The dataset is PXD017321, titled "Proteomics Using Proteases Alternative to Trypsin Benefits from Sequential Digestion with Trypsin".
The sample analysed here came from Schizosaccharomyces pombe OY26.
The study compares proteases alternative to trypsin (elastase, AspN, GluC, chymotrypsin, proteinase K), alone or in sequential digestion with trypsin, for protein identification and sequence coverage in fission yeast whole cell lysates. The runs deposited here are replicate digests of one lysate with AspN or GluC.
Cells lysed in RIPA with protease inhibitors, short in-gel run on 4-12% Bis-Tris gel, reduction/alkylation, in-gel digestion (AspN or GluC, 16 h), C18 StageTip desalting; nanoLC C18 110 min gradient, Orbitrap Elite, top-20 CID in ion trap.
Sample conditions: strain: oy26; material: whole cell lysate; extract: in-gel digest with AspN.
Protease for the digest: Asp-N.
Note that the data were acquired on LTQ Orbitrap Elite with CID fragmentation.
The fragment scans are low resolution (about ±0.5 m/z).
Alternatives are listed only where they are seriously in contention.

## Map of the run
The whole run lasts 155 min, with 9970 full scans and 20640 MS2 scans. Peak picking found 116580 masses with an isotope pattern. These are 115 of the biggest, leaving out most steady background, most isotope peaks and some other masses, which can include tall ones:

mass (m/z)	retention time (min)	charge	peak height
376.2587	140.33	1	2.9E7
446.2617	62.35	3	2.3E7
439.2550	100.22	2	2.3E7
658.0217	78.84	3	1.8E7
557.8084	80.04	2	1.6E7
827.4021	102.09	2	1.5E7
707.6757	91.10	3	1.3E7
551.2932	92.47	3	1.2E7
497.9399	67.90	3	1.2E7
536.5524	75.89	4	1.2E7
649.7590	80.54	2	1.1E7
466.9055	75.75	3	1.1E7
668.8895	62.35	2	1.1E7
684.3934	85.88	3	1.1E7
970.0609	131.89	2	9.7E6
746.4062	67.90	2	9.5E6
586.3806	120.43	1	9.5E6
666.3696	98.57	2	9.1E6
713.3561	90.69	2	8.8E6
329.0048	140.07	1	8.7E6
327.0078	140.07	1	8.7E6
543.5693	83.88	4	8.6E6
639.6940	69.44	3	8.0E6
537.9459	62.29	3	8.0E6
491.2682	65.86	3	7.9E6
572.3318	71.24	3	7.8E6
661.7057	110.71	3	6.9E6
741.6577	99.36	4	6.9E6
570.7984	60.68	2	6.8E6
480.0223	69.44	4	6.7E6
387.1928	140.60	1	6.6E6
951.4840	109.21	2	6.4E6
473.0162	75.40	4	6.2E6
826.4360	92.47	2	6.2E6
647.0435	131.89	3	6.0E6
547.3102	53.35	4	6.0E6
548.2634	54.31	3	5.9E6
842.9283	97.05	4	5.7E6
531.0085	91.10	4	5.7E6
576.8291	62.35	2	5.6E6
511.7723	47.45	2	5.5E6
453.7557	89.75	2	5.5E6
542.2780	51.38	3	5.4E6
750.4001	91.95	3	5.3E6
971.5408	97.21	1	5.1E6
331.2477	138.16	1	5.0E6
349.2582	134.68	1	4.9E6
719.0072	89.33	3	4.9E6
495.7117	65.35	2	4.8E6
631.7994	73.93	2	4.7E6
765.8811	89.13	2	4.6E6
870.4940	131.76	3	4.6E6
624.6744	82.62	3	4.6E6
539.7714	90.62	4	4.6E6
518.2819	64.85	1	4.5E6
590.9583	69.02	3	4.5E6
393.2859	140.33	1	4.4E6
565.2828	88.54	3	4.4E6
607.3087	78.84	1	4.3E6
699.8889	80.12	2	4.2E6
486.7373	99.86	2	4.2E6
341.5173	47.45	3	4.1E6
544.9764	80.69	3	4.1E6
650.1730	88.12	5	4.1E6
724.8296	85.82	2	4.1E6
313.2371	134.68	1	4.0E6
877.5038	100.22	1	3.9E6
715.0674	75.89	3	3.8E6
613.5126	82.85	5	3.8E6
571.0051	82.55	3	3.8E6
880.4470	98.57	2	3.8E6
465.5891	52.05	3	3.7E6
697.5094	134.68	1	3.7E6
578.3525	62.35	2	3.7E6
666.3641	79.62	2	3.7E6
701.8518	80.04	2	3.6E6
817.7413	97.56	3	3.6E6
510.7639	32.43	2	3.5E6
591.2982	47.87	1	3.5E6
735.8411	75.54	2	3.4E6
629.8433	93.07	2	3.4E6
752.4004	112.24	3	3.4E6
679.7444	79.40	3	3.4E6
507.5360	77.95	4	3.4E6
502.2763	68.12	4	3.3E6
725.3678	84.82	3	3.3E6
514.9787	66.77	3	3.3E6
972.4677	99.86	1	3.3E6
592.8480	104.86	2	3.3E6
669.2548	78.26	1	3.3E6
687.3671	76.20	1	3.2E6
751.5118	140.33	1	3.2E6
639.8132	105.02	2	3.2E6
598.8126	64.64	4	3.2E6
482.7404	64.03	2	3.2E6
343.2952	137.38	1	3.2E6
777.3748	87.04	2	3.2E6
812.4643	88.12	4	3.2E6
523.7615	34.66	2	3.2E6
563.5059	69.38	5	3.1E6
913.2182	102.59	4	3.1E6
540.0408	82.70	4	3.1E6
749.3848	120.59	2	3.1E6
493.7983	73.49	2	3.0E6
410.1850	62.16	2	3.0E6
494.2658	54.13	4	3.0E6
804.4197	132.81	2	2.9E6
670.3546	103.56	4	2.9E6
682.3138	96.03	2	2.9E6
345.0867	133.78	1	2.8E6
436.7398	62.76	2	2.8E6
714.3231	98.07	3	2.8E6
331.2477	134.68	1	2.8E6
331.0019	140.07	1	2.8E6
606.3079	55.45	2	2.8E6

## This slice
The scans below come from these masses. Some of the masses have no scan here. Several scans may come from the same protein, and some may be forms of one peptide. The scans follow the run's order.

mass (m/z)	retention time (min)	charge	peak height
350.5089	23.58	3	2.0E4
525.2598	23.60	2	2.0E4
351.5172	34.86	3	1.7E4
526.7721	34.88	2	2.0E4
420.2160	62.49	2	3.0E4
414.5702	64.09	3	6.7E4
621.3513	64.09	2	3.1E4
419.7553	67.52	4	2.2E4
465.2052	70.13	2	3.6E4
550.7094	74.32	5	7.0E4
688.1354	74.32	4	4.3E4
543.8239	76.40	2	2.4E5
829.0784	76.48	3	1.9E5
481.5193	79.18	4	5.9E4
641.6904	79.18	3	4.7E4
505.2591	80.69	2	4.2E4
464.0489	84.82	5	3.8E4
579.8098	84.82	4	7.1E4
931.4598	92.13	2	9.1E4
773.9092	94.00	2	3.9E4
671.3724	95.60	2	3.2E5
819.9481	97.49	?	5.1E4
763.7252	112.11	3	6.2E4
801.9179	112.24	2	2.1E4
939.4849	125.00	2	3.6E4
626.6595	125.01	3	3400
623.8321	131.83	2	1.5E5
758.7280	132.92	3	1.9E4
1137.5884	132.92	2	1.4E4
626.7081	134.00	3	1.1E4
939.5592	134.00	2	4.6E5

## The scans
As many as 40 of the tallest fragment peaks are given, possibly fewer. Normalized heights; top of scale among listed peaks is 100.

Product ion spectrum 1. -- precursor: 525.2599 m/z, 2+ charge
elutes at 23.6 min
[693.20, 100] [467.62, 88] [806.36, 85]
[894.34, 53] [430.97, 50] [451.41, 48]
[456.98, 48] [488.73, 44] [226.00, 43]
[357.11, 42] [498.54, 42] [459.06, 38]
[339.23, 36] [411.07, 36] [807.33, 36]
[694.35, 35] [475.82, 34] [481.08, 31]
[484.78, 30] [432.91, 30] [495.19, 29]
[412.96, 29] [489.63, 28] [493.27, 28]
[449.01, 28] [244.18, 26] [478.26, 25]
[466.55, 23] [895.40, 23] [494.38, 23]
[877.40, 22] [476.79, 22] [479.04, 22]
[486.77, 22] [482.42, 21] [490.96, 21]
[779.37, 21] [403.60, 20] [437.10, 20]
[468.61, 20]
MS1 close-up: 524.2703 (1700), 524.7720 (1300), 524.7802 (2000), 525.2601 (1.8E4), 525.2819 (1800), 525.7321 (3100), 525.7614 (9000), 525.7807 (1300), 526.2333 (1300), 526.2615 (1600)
Annotated peaks: 693.20 [y_6]; 467.62 [y_8++]; 806.36 [y_7]; 894.34 [b_8]; 226.00 [b_2-H2O]; 357.11 [b_3]; 807.33 [y_7 isotope]; 694.35 [y_6 isotope]; 244.18 [b_2]; 478.26 [y_4]; 895.40 [b_8 isotope]; 877.40 [b_8-NH3]
Possible sequences:
* DKLSQNHAH	very high, 99%

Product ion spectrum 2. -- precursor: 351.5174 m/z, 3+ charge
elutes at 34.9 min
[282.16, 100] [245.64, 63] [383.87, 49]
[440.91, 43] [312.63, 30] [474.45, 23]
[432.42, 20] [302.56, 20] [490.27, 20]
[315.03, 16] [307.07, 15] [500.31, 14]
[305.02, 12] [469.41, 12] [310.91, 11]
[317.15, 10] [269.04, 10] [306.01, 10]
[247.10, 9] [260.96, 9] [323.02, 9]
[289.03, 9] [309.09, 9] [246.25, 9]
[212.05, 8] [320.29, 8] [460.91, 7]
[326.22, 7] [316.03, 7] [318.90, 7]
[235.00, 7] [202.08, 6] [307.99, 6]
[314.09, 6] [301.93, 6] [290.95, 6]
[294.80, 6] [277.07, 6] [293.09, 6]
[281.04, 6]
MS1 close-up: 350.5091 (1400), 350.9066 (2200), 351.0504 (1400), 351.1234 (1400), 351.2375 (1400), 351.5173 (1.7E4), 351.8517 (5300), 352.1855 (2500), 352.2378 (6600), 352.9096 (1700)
Annotated peaks: 282.16 [b_5++]; 245.64 [y_5++]; 383.87 [y_7++]; 440.91 [y_8++]; 302.56 [y_6++]; 490.27 [y_5]; 469.41 [y_9++]; 269.04 [b_3-H2O]
Possible sequences:
* DGNYISAKGK	very high, 99%

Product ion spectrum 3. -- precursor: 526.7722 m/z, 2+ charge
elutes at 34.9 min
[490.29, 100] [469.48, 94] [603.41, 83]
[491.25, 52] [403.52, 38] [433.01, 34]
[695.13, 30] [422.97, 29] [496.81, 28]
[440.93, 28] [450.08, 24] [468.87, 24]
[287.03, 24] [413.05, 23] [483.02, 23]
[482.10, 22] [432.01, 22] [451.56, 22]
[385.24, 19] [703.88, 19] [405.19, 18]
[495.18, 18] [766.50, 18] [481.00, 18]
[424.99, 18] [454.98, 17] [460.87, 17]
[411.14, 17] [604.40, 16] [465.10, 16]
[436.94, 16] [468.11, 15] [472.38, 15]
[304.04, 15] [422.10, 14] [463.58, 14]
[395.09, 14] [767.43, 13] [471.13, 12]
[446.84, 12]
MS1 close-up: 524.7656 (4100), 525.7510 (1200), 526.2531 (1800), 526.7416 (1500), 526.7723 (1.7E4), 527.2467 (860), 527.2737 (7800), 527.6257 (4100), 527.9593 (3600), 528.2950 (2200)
The same neutral mass as scan 2, in a different charge state and at about the same time. The peaks in common include scan 2's y_5, y_8++ and y_9++.
Annotated peaks: 490.29 [y_5]; 469.48 [y_9++]; 603.41 [y_6]; 403.52 [y_4]; 433.01 [b_4-NH3]; 440.93 [y_8++]; 450.08 [b_4]; 287.03 [b_3]; 385.24 [y_4-H2O]; 766.50 [y_7]; 604.40 [y_6 isotope]; 422.10 [a_4]
Possible sequences:
* DGNYISAKGK	very high, 99%

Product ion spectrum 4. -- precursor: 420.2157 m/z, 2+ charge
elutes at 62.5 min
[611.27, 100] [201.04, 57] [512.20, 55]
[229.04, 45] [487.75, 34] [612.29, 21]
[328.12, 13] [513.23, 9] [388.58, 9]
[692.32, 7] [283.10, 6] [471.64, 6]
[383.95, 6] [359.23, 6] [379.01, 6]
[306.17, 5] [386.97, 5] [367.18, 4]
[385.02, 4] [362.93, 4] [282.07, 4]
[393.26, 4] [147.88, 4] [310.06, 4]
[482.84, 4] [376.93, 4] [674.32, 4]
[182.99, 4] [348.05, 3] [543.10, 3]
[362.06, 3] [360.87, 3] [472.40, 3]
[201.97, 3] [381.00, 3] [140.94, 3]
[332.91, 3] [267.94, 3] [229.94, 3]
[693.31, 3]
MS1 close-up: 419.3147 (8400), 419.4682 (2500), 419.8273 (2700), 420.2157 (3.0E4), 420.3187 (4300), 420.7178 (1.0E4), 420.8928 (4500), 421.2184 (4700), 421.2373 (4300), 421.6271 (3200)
Annotated peaks: 611.27 [y_5]; 201.04 [a_2]; 512.20 [y_4]; 229.04 [b_2]; 612.29 [y_5 isotope]; 328.12 [b_3]; 513.23 [y_4 isotope]; 692.32 [b_6]; 310.06 [b_3-H2O]; 674.32 [b_6-H2O]; 693.31 [b_6 isotope]
Possible sequences:
* DLVNHLE	moderate, 80%

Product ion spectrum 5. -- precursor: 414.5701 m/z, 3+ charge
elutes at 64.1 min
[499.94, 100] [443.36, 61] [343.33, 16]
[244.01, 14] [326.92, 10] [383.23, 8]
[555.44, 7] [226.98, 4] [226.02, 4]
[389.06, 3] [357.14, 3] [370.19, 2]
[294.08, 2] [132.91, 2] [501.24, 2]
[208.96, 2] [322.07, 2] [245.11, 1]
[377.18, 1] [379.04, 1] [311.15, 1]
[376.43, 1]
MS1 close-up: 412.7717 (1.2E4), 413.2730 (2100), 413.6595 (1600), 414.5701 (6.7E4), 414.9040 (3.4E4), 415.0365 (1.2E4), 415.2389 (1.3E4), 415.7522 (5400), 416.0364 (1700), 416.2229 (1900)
Annotated peaks: 499.94 [y_9++]; 443.36 [y_8++]; 343.33 [y_6++]; 244.01 [b_2]; 226.98 [b_2-NH3]; 226.02 [b_2-H2O]; 357.14 [b_3]
Possible sequences:
* DQIAEARLRIG	high, 90%

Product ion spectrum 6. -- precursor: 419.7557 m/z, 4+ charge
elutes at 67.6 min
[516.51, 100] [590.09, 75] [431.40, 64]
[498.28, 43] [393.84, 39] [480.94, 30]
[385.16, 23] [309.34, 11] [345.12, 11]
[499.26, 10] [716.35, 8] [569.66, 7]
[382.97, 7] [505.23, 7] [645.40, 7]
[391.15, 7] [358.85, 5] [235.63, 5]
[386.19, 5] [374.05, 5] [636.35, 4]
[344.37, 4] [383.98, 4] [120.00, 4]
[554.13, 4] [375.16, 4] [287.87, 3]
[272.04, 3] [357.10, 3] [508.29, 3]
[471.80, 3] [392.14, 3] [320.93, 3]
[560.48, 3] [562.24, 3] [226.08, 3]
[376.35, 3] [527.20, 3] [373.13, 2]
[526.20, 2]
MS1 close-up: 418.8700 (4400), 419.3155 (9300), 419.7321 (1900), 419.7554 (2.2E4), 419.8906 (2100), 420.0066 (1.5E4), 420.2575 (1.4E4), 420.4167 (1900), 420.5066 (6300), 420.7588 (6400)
Annotated peaks: 516.51 [y_9++]; 590.09 [y_10++]; 431.40 [y_7++]; 498.28 [b_4]; 393.84 [y_10+++]; 480.94 [y_8++]; 385.16 [b_3]; 499.26 [b_4 isotope]; 716.35 [b_6]; 645.40 [b_5]; 386.19 [b_3 isotope]; 636.35 [y_5]; 120.00 [imm. F]; 272.04 [b_2]; 508.29 [y_4]; 226.08 [y_3++]
Possible sequences:
* DRLLFAVPKKGRLY	very high, 99%

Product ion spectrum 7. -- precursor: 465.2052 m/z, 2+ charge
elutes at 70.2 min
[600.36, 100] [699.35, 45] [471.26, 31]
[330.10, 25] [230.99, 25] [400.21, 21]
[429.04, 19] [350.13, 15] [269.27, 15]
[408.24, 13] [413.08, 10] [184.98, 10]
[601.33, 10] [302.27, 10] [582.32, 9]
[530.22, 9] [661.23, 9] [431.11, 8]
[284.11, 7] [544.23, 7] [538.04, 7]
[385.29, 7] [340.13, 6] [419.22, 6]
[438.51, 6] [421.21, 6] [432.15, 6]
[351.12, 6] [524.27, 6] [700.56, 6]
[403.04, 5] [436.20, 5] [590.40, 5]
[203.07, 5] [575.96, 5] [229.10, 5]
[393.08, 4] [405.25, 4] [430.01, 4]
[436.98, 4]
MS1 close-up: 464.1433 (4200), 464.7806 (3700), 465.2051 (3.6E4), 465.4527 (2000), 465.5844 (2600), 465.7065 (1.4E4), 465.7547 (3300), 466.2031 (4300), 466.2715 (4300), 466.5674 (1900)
Annotated peaks: 600.36 [y_5]; 699.35 [y_6]; 471.26 [y_4]; 330.10 [b_3]; 230.99 [b_2]; 400.21 [y_3]; 350.13 [y_6++]; 269.27 [y_2]; 601.33 [y_5 isotope]; 302.27 [a_3]; 582.32 [y_5-H2O]; 530.22 [b_5]; 661.23 [b_6]; 203.07 [a_2]
Possible sequences:
* DDVEAMHI	very high, 99%

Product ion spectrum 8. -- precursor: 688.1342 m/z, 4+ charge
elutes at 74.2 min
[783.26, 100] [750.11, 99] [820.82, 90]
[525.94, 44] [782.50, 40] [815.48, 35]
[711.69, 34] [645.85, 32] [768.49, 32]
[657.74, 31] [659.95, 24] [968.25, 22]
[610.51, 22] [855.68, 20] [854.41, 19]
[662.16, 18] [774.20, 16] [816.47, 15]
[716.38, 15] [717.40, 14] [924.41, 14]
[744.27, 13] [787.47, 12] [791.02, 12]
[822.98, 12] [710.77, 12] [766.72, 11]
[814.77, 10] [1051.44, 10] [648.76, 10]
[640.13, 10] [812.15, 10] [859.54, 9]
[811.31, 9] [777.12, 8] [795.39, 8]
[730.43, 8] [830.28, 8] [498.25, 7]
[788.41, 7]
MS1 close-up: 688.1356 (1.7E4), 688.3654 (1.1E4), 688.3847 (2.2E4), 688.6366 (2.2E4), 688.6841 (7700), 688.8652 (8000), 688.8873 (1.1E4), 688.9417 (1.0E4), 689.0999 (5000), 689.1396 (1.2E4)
Annotated peaks: 750.11 [b_19+++]; 815.48 [b_7]; 711.69 [b_18+++]; 645.85 [y_17+++]; 968.25 [y_17++]; 855.68 [y_15++]; 816.47 [b_7 isotope]; 716.38 [y_7 or b_6]; 787.47 [a_7]; 498.25 [b_4]
Possible sequences:
* DRLLFAVPKKGRLYESC[Carbamidomethyl]VNVLKGS	high, 90%

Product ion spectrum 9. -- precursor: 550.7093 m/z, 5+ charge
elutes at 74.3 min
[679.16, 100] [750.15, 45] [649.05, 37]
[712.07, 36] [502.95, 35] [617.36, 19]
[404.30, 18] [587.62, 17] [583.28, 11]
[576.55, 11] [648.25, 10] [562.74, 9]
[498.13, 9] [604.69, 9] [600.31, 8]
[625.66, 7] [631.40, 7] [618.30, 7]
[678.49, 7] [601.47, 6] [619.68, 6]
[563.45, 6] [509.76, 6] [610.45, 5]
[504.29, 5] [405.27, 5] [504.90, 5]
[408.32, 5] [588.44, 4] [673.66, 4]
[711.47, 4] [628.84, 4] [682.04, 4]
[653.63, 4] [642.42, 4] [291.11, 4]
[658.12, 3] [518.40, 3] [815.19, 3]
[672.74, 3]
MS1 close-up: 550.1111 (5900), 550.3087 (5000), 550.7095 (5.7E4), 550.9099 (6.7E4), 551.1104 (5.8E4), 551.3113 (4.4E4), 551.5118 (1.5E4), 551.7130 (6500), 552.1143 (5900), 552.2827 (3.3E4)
The same neutral mass as scan 8, in a different charge state and at about the same time. Shared peaks include that scan's b_4, b_18+++ and b_19+++.
Annotated peaks: 679.16 [y_18+++ or b_17+++]; 750.15 [b_19+++]; 712.07 [b_18+++]; 617.36 [y_6]; 404.30 [y_4]; 498.13 [b_4]; 600.31 [y_6-NH3]; 618.30 [y_6 isotope]; 405.27 [y_4 isotope]; 291.11 [y_3]
Possible sequences:
* DRLLFAVPKKGRLYESC[Carbamidomethyl]VNVLKGS	high, 90%

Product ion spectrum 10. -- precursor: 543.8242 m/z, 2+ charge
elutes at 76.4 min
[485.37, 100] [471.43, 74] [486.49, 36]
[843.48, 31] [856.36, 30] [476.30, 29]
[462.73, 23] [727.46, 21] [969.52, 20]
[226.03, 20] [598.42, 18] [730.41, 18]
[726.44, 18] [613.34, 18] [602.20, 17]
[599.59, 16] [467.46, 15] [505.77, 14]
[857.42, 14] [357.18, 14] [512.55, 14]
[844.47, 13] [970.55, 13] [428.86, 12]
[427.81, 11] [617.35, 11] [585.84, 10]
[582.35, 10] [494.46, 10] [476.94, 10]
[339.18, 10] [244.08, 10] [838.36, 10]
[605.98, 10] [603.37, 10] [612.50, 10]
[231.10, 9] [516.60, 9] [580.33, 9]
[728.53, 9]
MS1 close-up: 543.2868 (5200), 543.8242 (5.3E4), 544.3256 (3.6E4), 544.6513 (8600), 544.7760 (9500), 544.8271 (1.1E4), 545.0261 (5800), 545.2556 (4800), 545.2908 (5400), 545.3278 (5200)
Annotated peaks: 485.37 [b_4]; 486.49 [b_4 isotope]; 843.48 [y_7]; 856.36 [b_7]; 727.46 [b_6]; 969.52 [b_8]; 226.03 [b_2-H2O]; 598.42 [b_5]; 730.41 [y_6]; 602.20 [y_5]; 857.42 [b_7 isotope]; 357.18 [b_3]; 844.47 [y_7 isotope]; 970.55 [b_8 isotope]; 339.18 [b_3-H2O]; 244.08 [b_2]; 838.36 [b_7-H2O]; 231.10 [y_2]; 580.33 [b_5-H2O]; 728.53 [b_6 isotope]
Possible sequences:
* DKLKIEELV	very high, 99%

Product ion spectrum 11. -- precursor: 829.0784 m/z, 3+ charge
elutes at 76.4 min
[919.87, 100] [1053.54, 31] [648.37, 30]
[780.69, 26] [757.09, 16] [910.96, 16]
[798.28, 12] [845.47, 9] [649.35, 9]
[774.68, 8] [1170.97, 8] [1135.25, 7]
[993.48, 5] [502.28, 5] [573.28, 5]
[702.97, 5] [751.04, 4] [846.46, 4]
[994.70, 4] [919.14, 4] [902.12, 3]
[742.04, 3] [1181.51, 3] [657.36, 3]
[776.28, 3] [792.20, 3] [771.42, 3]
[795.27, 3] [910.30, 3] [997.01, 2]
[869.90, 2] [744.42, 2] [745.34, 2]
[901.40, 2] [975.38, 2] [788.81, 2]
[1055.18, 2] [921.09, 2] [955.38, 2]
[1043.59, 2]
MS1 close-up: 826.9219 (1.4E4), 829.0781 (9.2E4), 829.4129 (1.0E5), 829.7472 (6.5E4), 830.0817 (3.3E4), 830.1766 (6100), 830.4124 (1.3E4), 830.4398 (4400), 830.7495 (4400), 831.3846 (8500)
Annotated peaks: 919.87 [b_17++]; 648.37 [y_7]; 780.69 [b_22+++]; 757.09 [b_21+++]; 798.28 [b_23-H2O+++]; 845.47 [b_8]; 649.35 [y_7 isotope]; 846.46 [b_8 isotope]; 657.36 [b_6]; 869.90 [b_16++]; 744.42 [b_7]; 1043.59 [b_10]
Possible sequences:
* DARSNISTPTKSYETSVPGIYAAG	high, 90%

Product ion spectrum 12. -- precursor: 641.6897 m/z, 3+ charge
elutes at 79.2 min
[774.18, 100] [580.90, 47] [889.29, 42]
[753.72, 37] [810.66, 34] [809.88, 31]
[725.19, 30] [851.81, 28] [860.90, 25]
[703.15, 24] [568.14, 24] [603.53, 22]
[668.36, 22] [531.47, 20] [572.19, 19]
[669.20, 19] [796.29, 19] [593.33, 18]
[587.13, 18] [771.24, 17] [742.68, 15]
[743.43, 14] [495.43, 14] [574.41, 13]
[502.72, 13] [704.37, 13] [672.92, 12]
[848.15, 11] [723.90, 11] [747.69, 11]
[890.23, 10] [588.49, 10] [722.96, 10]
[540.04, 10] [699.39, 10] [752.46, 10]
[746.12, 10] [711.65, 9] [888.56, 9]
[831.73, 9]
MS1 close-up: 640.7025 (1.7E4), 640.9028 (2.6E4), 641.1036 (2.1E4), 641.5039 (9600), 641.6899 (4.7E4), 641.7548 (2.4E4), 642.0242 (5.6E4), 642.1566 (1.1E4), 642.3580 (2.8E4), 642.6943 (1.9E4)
Annotated peaks: 889.29 [b_17++]; 753.72 [b_14++]; 809.88 [b_15++]; 725.19 [b_13++ or y_7]; 668.36 [b_12++]; 848.15 [y_16++]; 588.49 [y_6]
Possible sequences:
* DIPRFVGTGRVHLGITGQ	high, 90%

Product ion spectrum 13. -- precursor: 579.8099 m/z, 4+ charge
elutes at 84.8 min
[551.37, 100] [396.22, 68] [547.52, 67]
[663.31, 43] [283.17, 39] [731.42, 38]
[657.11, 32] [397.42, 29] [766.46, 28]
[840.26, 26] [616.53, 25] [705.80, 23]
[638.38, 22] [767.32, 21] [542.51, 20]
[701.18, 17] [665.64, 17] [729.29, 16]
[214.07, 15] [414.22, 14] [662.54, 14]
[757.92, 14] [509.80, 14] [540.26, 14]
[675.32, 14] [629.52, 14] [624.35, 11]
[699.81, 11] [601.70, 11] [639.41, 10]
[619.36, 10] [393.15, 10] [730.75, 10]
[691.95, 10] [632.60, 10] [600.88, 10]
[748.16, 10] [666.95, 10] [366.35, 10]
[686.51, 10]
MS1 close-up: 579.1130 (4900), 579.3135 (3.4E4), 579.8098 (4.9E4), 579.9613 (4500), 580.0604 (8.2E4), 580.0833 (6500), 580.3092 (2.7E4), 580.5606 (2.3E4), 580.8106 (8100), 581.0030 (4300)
Annotated peaks: 766.46 [y_13++]; 840.26 [y_14++]; 638.38 [b_6]; 665.64 [y_11++]; 675.32 [y_6]; 639.41 [b_6 isotope]; 730.75 [y_12++]; 632.60 [b_11++]; 600.88 [y_10++]
Possible sequences:
* DSKGIHFAMEFLHKNTKSLL	very high, 99%

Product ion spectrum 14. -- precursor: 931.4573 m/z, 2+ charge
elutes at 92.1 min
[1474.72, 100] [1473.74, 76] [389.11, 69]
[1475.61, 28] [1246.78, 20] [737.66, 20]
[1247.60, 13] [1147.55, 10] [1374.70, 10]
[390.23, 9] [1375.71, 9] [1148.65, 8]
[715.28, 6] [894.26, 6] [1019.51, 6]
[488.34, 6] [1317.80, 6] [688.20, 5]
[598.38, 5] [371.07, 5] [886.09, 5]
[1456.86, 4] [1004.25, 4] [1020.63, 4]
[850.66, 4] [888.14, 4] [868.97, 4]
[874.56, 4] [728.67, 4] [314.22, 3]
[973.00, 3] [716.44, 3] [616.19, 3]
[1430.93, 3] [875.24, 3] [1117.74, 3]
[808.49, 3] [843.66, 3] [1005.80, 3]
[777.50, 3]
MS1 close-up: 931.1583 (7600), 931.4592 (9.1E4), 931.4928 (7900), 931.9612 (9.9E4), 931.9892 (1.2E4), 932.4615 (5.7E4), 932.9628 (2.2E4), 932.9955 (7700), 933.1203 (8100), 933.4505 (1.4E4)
Annotated peaks: 1473.74 [b_13]; 389.11 [y_4]; 1246.78 [b_11]; 737.66 [b_13++]; 1247.60 [b_11 isotope]; 1147.55 [b_10]; 1374.70 [b_12]; 390.23 [y_4 isotope]; 1375.71 [b_12 isotope]; 1148.65 [b_10 isotope]; 715.28 [y_7]; 1019.51 [b_9]; 488.34 [y_5]; 598.38 [y_6-H2O]; 371.07 [y_4-H2O]; 1456.86 [b_13-NH3]; 1020.63 [b_9 isotope]; 716.44 [y_7 isotope]; 616.19 [y_6]; 808.49 [y_15-H2O++]
Possible sequences:
* DLQFGGC[Carbamidomethyl]KLQVQVPESG	high, 90%

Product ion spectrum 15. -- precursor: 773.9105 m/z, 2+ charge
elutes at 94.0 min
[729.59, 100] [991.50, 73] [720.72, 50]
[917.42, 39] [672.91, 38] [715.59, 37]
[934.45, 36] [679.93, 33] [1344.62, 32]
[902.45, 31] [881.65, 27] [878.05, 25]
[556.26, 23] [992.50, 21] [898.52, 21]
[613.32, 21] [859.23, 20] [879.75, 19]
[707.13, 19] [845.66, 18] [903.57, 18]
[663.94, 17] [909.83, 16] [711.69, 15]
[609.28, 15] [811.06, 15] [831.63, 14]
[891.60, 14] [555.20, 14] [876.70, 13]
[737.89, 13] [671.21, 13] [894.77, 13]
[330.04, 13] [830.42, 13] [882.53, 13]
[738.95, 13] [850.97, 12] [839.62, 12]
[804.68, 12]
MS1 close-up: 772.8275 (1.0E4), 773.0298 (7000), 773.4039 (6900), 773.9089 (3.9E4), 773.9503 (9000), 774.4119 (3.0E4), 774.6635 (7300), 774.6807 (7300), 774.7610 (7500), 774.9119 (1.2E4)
Annotated peaks: 729.59 [b_14++]; 991.50 [y_10]; 917.42 [y_9-NH3]; 672.91 [b_13++]; 934.45 [y_9]; 1344.62 [b_13]; 556.26 [b_5]; 992.50 [y_10 isotope]; 613.32 [b_6]; 609.28 [y_12++]; 330.04 [b_3]
Possible sequences:
* DVDLLGPTNGKYALA	high, 90%

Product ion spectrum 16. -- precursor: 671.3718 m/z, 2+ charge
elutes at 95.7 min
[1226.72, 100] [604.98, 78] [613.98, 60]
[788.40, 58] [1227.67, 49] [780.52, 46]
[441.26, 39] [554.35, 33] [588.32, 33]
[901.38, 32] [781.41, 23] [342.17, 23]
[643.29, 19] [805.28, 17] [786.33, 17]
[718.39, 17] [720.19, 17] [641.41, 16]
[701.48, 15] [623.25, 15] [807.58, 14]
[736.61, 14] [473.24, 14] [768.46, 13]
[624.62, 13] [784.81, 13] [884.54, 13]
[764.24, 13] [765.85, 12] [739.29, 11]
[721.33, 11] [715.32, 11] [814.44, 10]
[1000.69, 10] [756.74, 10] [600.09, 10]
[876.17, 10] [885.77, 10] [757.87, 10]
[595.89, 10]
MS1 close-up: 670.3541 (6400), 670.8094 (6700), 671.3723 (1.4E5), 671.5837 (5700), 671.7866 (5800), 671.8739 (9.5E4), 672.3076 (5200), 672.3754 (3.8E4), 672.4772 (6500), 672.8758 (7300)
Annotated peaks: 1226.72 [y_11]; 604.98 [y_11-H2O++ or b_11-H2O++]; 613.98 [y_11++ or b_11++]; 788.40 [y_7]; 1227.67 [y_11 isotope]; 441.26 [b_4]; 554.35 [b_5]; 588.32 [y_5]; 901.38 [y_8]; 342.17 [b_3]; 641.41 [b_6]; 701.48 [y_6]; 473.24 [y_4]; 884.54 [y_8-NH3]; 1000.69 [y_9]
Possible sequences:
* DILVLSIDNSRP	very high, 99%

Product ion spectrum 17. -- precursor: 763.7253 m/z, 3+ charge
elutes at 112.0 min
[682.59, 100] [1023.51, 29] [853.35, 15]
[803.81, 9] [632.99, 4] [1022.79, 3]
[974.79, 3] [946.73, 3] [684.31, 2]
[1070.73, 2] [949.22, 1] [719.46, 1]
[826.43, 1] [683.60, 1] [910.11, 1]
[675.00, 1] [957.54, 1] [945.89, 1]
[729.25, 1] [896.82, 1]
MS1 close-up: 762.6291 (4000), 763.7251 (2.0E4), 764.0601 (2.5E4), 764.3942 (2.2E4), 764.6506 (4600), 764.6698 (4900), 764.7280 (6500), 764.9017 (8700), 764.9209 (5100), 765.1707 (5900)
Annotated peaks: 682.59 [y_19+++]; 1023.51 [y_19++]; 853.35 [y_16++]; 803.81 [y_15++]; 974.79 [y_18++]
Possible sequences:
* DEPGWVAVSSMVVKKEVAQVM	high, 90%

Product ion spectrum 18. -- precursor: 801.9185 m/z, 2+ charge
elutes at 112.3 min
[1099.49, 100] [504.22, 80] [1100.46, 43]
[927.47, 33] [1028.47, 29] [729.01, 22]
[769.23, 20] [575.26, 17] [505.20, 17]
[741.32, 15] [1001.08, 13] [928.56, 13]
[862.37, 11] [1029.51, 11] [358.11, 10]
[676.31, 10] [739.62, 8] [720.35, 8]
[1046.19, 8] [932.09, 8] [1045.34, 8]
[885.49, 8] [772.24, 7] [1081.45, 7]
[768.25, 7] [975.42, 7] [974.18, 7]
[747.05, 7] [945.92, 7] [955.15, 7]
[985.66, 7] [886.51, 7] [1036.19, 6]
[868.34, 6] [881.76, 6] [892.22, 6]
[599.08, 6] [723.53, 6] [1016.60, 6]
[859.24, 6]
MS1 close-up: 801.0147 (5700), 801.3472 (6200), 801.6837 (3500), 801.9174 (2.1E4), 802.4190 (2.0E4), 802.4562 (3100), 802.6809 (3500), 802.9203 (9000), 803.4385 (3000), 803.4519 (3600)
Annotated peaks: 1099.49 [b_9]; 504.22 [y_4]; 1100.46 [b_9 isotope]; 927.47 [b_7]; 1028.47 [b_8]; 729.01 [b_12++]; 575.26 [y_5]; 505.20 [y_4 isotope]; 741.32 [b_6]; 928.56 [b_7 isotope]; 862.37 [y_7]; 1029.51 [b_8 isotope]; 358.11 [b_3]; 676.31 [y_6]; 1081.45 [b_9-H2O]; 975.42 [y_8]
Possible sequences:
* DLENRIWTAPFLQ	very high, 99%

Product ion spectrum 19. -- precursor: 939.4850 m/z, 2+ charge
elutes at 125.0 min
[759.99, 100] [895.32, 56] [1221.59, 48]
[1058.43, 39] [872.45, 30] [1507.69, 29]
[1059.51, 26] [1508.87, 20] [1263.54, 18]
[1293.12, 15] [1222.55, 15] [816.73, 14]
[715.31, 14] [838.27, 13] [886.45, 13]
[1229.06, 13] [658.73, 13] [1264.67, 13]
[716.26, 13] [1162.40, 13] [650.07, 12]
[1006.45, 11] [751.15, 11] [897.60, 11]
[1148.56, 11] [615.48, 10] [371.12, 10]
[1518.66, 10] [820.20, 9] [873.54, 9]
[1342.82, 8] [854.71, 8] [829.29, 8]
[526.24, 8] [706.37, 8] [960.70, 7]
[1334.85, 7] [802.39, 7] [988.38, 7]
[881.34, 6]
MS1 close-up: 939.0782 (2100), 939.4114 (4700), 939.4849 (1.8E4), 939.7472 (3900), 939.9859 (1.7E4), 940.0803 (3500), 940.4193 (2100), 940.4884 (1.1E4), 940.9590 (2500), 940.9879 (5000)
Annotated peaks: 759.99 [y_13++]; 895.32 [b_15++]; 1221.59 [y_10]; 1058.43 [y_9]; 872.45 [y_8]; 1507.69 [b_12]; 1059.51 [y_9 isotope]; 1508.87 [b_12 isotope]; 1263.54 [b_10]; 1222.55 [y_10 isotope]; 816.73 [y_14++]; 1264.67 [b_10 isotope]; 1162.40 [b_9]; 1006.45 [b_8]; 615.48 [y_6]; 371.12 [y_4]; 1518.66 [y_13]; 820.20 [b_7]; 873.54 [y_8 isotope]; 526.24 [b_5-H2O]; 1334.85 [y_11]; 802.39 [b_7-H2O]; 988.38 [b_8-H2O]
Possible sequences:
* DMLPSIYWRTPFPALA	very high, 99%

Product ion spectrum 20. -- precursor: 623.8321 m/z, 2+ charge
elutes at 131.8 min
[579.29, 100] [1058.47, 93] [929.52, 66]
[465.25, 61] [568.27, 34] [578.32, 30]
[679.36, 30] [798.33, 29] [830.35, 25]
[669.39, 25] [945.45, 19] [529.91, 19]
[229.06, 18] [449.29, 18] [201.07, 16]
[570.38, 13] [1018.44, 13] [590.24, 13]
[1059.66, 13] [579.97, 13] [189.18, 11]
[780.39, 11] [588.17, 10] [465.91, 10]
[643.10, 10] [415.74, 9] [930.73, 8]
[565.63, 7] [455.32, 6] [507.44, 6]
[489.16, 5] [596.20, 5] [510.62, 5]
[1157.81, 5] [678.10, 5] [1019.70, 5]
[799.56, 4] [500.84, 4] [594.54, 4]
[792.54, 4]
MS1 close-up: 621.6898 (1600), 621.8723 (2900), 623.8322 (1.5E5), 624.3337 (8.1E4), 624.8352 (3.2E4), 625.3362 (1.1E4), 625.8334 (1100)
Annotated peaks: 1058.47 [b_9]; 568.27 [b_5]; 578.32 [y_5]; 679.36 [y_6]; 798.33 [b_7]; 669.39 [b_6]; 945.45 [b_8]; 229.06 [b_2]; 449.29 [y_4]; 201.07 [a_2]; 1018.44 [y_9]; 1059.66 [b_9 isotope]; 189.18 [y_2]; 780.39 [b_7-H2O]; 455.32 [b_4]; 1157.81 [b_10]; 792.54 [y_7]
Possible sequences:
* DIPELTEFIVA	very high, 99%

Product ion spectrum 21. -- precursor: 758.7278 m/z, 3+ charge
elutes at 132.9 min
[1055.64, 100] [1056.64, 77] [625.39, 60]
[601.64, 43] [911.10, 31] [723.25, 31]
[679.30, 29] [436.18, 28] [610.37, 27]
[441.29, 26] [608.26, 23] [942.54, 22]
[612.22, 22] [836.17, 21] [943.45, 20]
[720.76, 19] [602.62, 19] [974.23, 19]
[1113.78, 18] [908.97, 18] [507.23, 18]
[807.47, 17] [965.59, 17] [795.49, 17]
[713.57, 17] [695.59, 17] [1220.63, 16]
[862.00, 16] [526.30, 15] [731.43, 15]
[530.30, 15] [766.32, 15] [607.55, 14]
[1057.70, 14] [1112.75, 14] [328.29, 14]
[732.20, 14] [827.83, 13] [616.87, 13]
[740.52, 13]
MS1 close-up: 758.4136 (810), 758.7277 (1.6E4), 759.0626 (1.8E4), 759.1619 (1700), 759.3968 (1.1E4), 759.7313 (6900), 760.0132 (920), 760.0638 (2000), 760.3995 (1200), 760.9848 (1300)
Annotated peaks: 1055.64 [b_10]; 1056.64 [b_10 isotope]; 625.39 [b_6]; 911.10 [b_18-H2O++]; 679.30 [y_7]; 436.18 [y_4]; 441.29 [b_4]; 608.26 [y_6]; 942.54 [b_9]; 507.23 [y_5]; 807.47 [y_8]; 795.49 [b_8]; 1112.75 [b_11]; 328.29 [b_3]
Possible sequences:
* DLVILALGFLGPEEQATAGM[Oxidation]NV	very high, 99%

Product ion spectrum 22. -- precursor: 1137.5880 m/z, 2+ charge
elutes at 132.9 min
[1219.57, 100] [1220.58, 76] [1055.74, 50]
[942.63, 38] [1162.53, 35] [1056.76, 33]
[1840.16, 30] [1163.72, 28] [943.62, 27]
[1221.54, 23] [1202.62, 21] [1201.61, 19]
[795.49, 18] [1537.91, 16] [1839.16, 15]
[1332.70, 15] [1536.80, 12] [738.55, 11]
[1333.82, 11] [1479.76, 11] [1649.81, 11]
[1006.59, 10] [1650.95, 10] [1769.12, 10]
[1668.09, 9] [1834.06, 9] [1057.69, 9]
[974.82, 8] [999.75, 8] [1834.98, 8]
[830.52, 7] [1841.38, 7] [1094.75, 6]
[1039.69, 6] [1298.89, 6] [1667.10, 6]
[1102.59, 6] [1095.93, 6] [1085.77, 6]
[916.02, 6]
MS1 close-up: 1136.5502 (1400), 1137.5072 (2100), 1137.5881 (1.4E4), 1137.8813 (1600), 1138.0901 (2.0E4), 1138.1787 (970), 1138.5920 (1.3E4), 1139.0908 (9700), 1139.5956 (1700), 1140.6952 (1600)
Same neutral mass as scan 21, in a different charge state and at about the same time. Shared peaks include scan 21's b_8, b_9 and b_10.
Annotated peaks: 1219.57 [y_12]; 1220.58 [y_12 isotope]; 1055.74 [b_10]; 942.63 [b_9]; 1162.53 [y_11]; 1056.76 [b_10 isotope]; 1163.72 [y_11 isotope]; 943.62 [b_9 isotope]; 1202.62 [y_12-NH3]; 1201.61 [y_12-H2O]; 795.49 [b_8]; 1839.16 [b_18]; 1332.70 [y_13]; 1536.80 [y_15]; 738.55 [b_7]; 1333.82 [y_13 isotope]; 1479.76 [y_14]; 1649.81 [y_16]; 1650.95 [y_16 isotope]; 1834.06 [y_18]; 1834.98 [y_18 isotope]; 1094.75 [b_11-H2O]; 1667.10 [b_16]
Possible sequences:
* DLVILALGFLGPEEQATAGM[Oxidation]NV	high, 90%

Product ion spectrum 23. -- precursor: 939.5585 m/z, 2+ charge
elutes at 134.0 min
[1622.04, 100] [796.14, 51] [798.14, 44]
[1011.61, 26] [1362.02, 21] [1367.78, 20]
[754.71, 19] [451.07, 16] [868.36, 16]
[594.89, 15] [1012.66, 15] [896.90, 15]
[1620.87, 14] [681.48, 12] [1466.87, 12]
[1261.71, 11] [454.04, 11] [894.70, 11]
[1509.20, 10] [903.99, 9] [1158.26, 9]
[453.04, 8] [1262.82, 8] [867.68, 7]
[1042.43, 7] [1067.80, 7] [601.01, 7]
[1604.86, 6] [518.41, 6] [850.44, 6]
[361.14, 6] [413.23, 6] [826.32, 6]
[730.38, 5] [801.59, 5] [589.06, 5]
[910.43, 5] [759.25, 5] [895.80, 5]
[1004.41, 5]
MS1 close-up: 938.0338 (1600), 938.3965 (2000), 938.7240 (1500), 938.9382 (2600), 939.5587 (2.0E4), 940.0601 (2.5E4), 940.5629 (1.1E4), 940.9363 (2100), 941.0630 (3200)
Annotated peaks: 1011.61 [y_10]; 1012.66 [y_10 isotope]; 1620.87 [b_15]; 1261.71 [b_12]; 1262.82 [b_12 isotope]; 867.68 [b_8]; 518.41 [y_5]; 850.44 [b_8-NH3]; 413.23 [b_4]; 730.38 [y_7]; 801.59 [y_8]
Possible sequences:
* DIALVQNLPIALVFLPAA	high, 90%

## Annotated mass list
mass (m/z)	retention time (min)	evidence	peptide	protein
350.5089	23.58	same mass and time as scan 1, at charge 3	DKLSQNHAH	his1
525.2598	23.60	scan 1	DKLSQNHAH	his1
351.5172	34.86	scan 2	DGNYISAKGK	glt1
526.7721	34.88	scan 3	DGNYISAKGK	glt1
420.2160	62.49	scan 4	DLVNHLE (uncertain)	his1, if the peptide is right
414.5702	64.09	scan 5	DQIAEARLRIG	his1
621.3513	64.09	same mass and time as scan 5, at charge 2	DQIAEARLRIG	his1
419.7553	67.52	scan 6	DRLLFAVPKKGRLY	his1
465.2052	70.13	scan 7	DDVEAMHI	nmd3
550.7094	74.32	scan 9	DRLLFAVPKKGRLYESC[Carbamidomethyl]VNVLKGS	his1
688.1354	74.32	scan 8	DRLLFAVPKKGRLYESC[Carbamidomethyl]VNVLKGS	his1
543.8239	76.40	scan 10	DKLKIEELV	his1
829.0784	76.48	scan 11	DARSNISTPTKSYETSVPGIYAAG	glt1
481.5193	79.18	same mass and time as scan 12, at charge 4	DIPRFVGTGRVHLGITGQ	his1
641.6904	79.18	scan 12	DIPRFVGTGRVHLGITGQ	his1
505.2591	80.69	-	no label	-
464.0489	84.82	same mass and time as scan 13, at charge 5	DSKGIHFAMEFLHKNTKSLL	glt1
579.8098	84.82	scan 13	DSKGIHFAMEFLHKNTKSLL	glt1
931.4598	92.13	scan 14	DLQFGGC[Carbamidomethyl]KLQVQVPESG	his1
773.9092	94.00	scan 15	DVDLLGPTNGKYALA	nmd3
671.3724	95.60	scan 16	DILVLSIDNSRP	his1
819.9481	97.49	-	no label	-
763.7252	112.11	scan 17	DEPGWVAVSSMVVKKEVAQVM	his1
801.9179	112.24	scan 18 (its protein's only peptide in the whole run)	DLENRIWTAPFLQ	tim54 (rests on one peptide)
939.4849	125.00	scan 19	DMLPSIYWRTPFPALA	nmd3
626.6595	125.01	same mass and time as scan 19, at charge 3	DMLPSIYWRTPFPALA	nmd3
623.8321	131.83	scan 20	DIPELTEFIVA	nmd3
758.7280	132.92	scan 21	DLVILALGFLGPEEQATAGM[Oxidation]NV	glt1
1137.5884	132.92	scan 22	DLVILALGFLGPEEQATAGM[Oxidation]NV	glt1
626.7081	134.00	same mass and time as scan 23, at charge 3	DIALVQNLPIALVFLPAA	his1
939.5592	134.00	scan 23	DIALVQNLPIALVFLPAA	his1

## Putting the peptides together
- Scans 1, 5, 6, 8, 9, 10, 12, 14, 16, 17 and 23: 10 peptides of ATP phosphoribosyltransferase (his1, P40373). These scans cover residues 9-32, 43-115 and 269-310 of its 310 residues. Scan 4 may belong here too.
- Scans 2, 3, 11, 13, 21 and 22: 4 peptides of Glutamate synthase [NADH] (glt1, Q9C102). These scans cover residues 1864-1883, 1889-1898, 2018-2039 and 2042-2065 of its 2111 residues.
- Scans 7, 15, 19 and 20: 4 peptides of 60S ribosomal export protein nmd3 (nmd3, Q09817). These scans cover residues 299-340 and 491-498 of its 498 residues.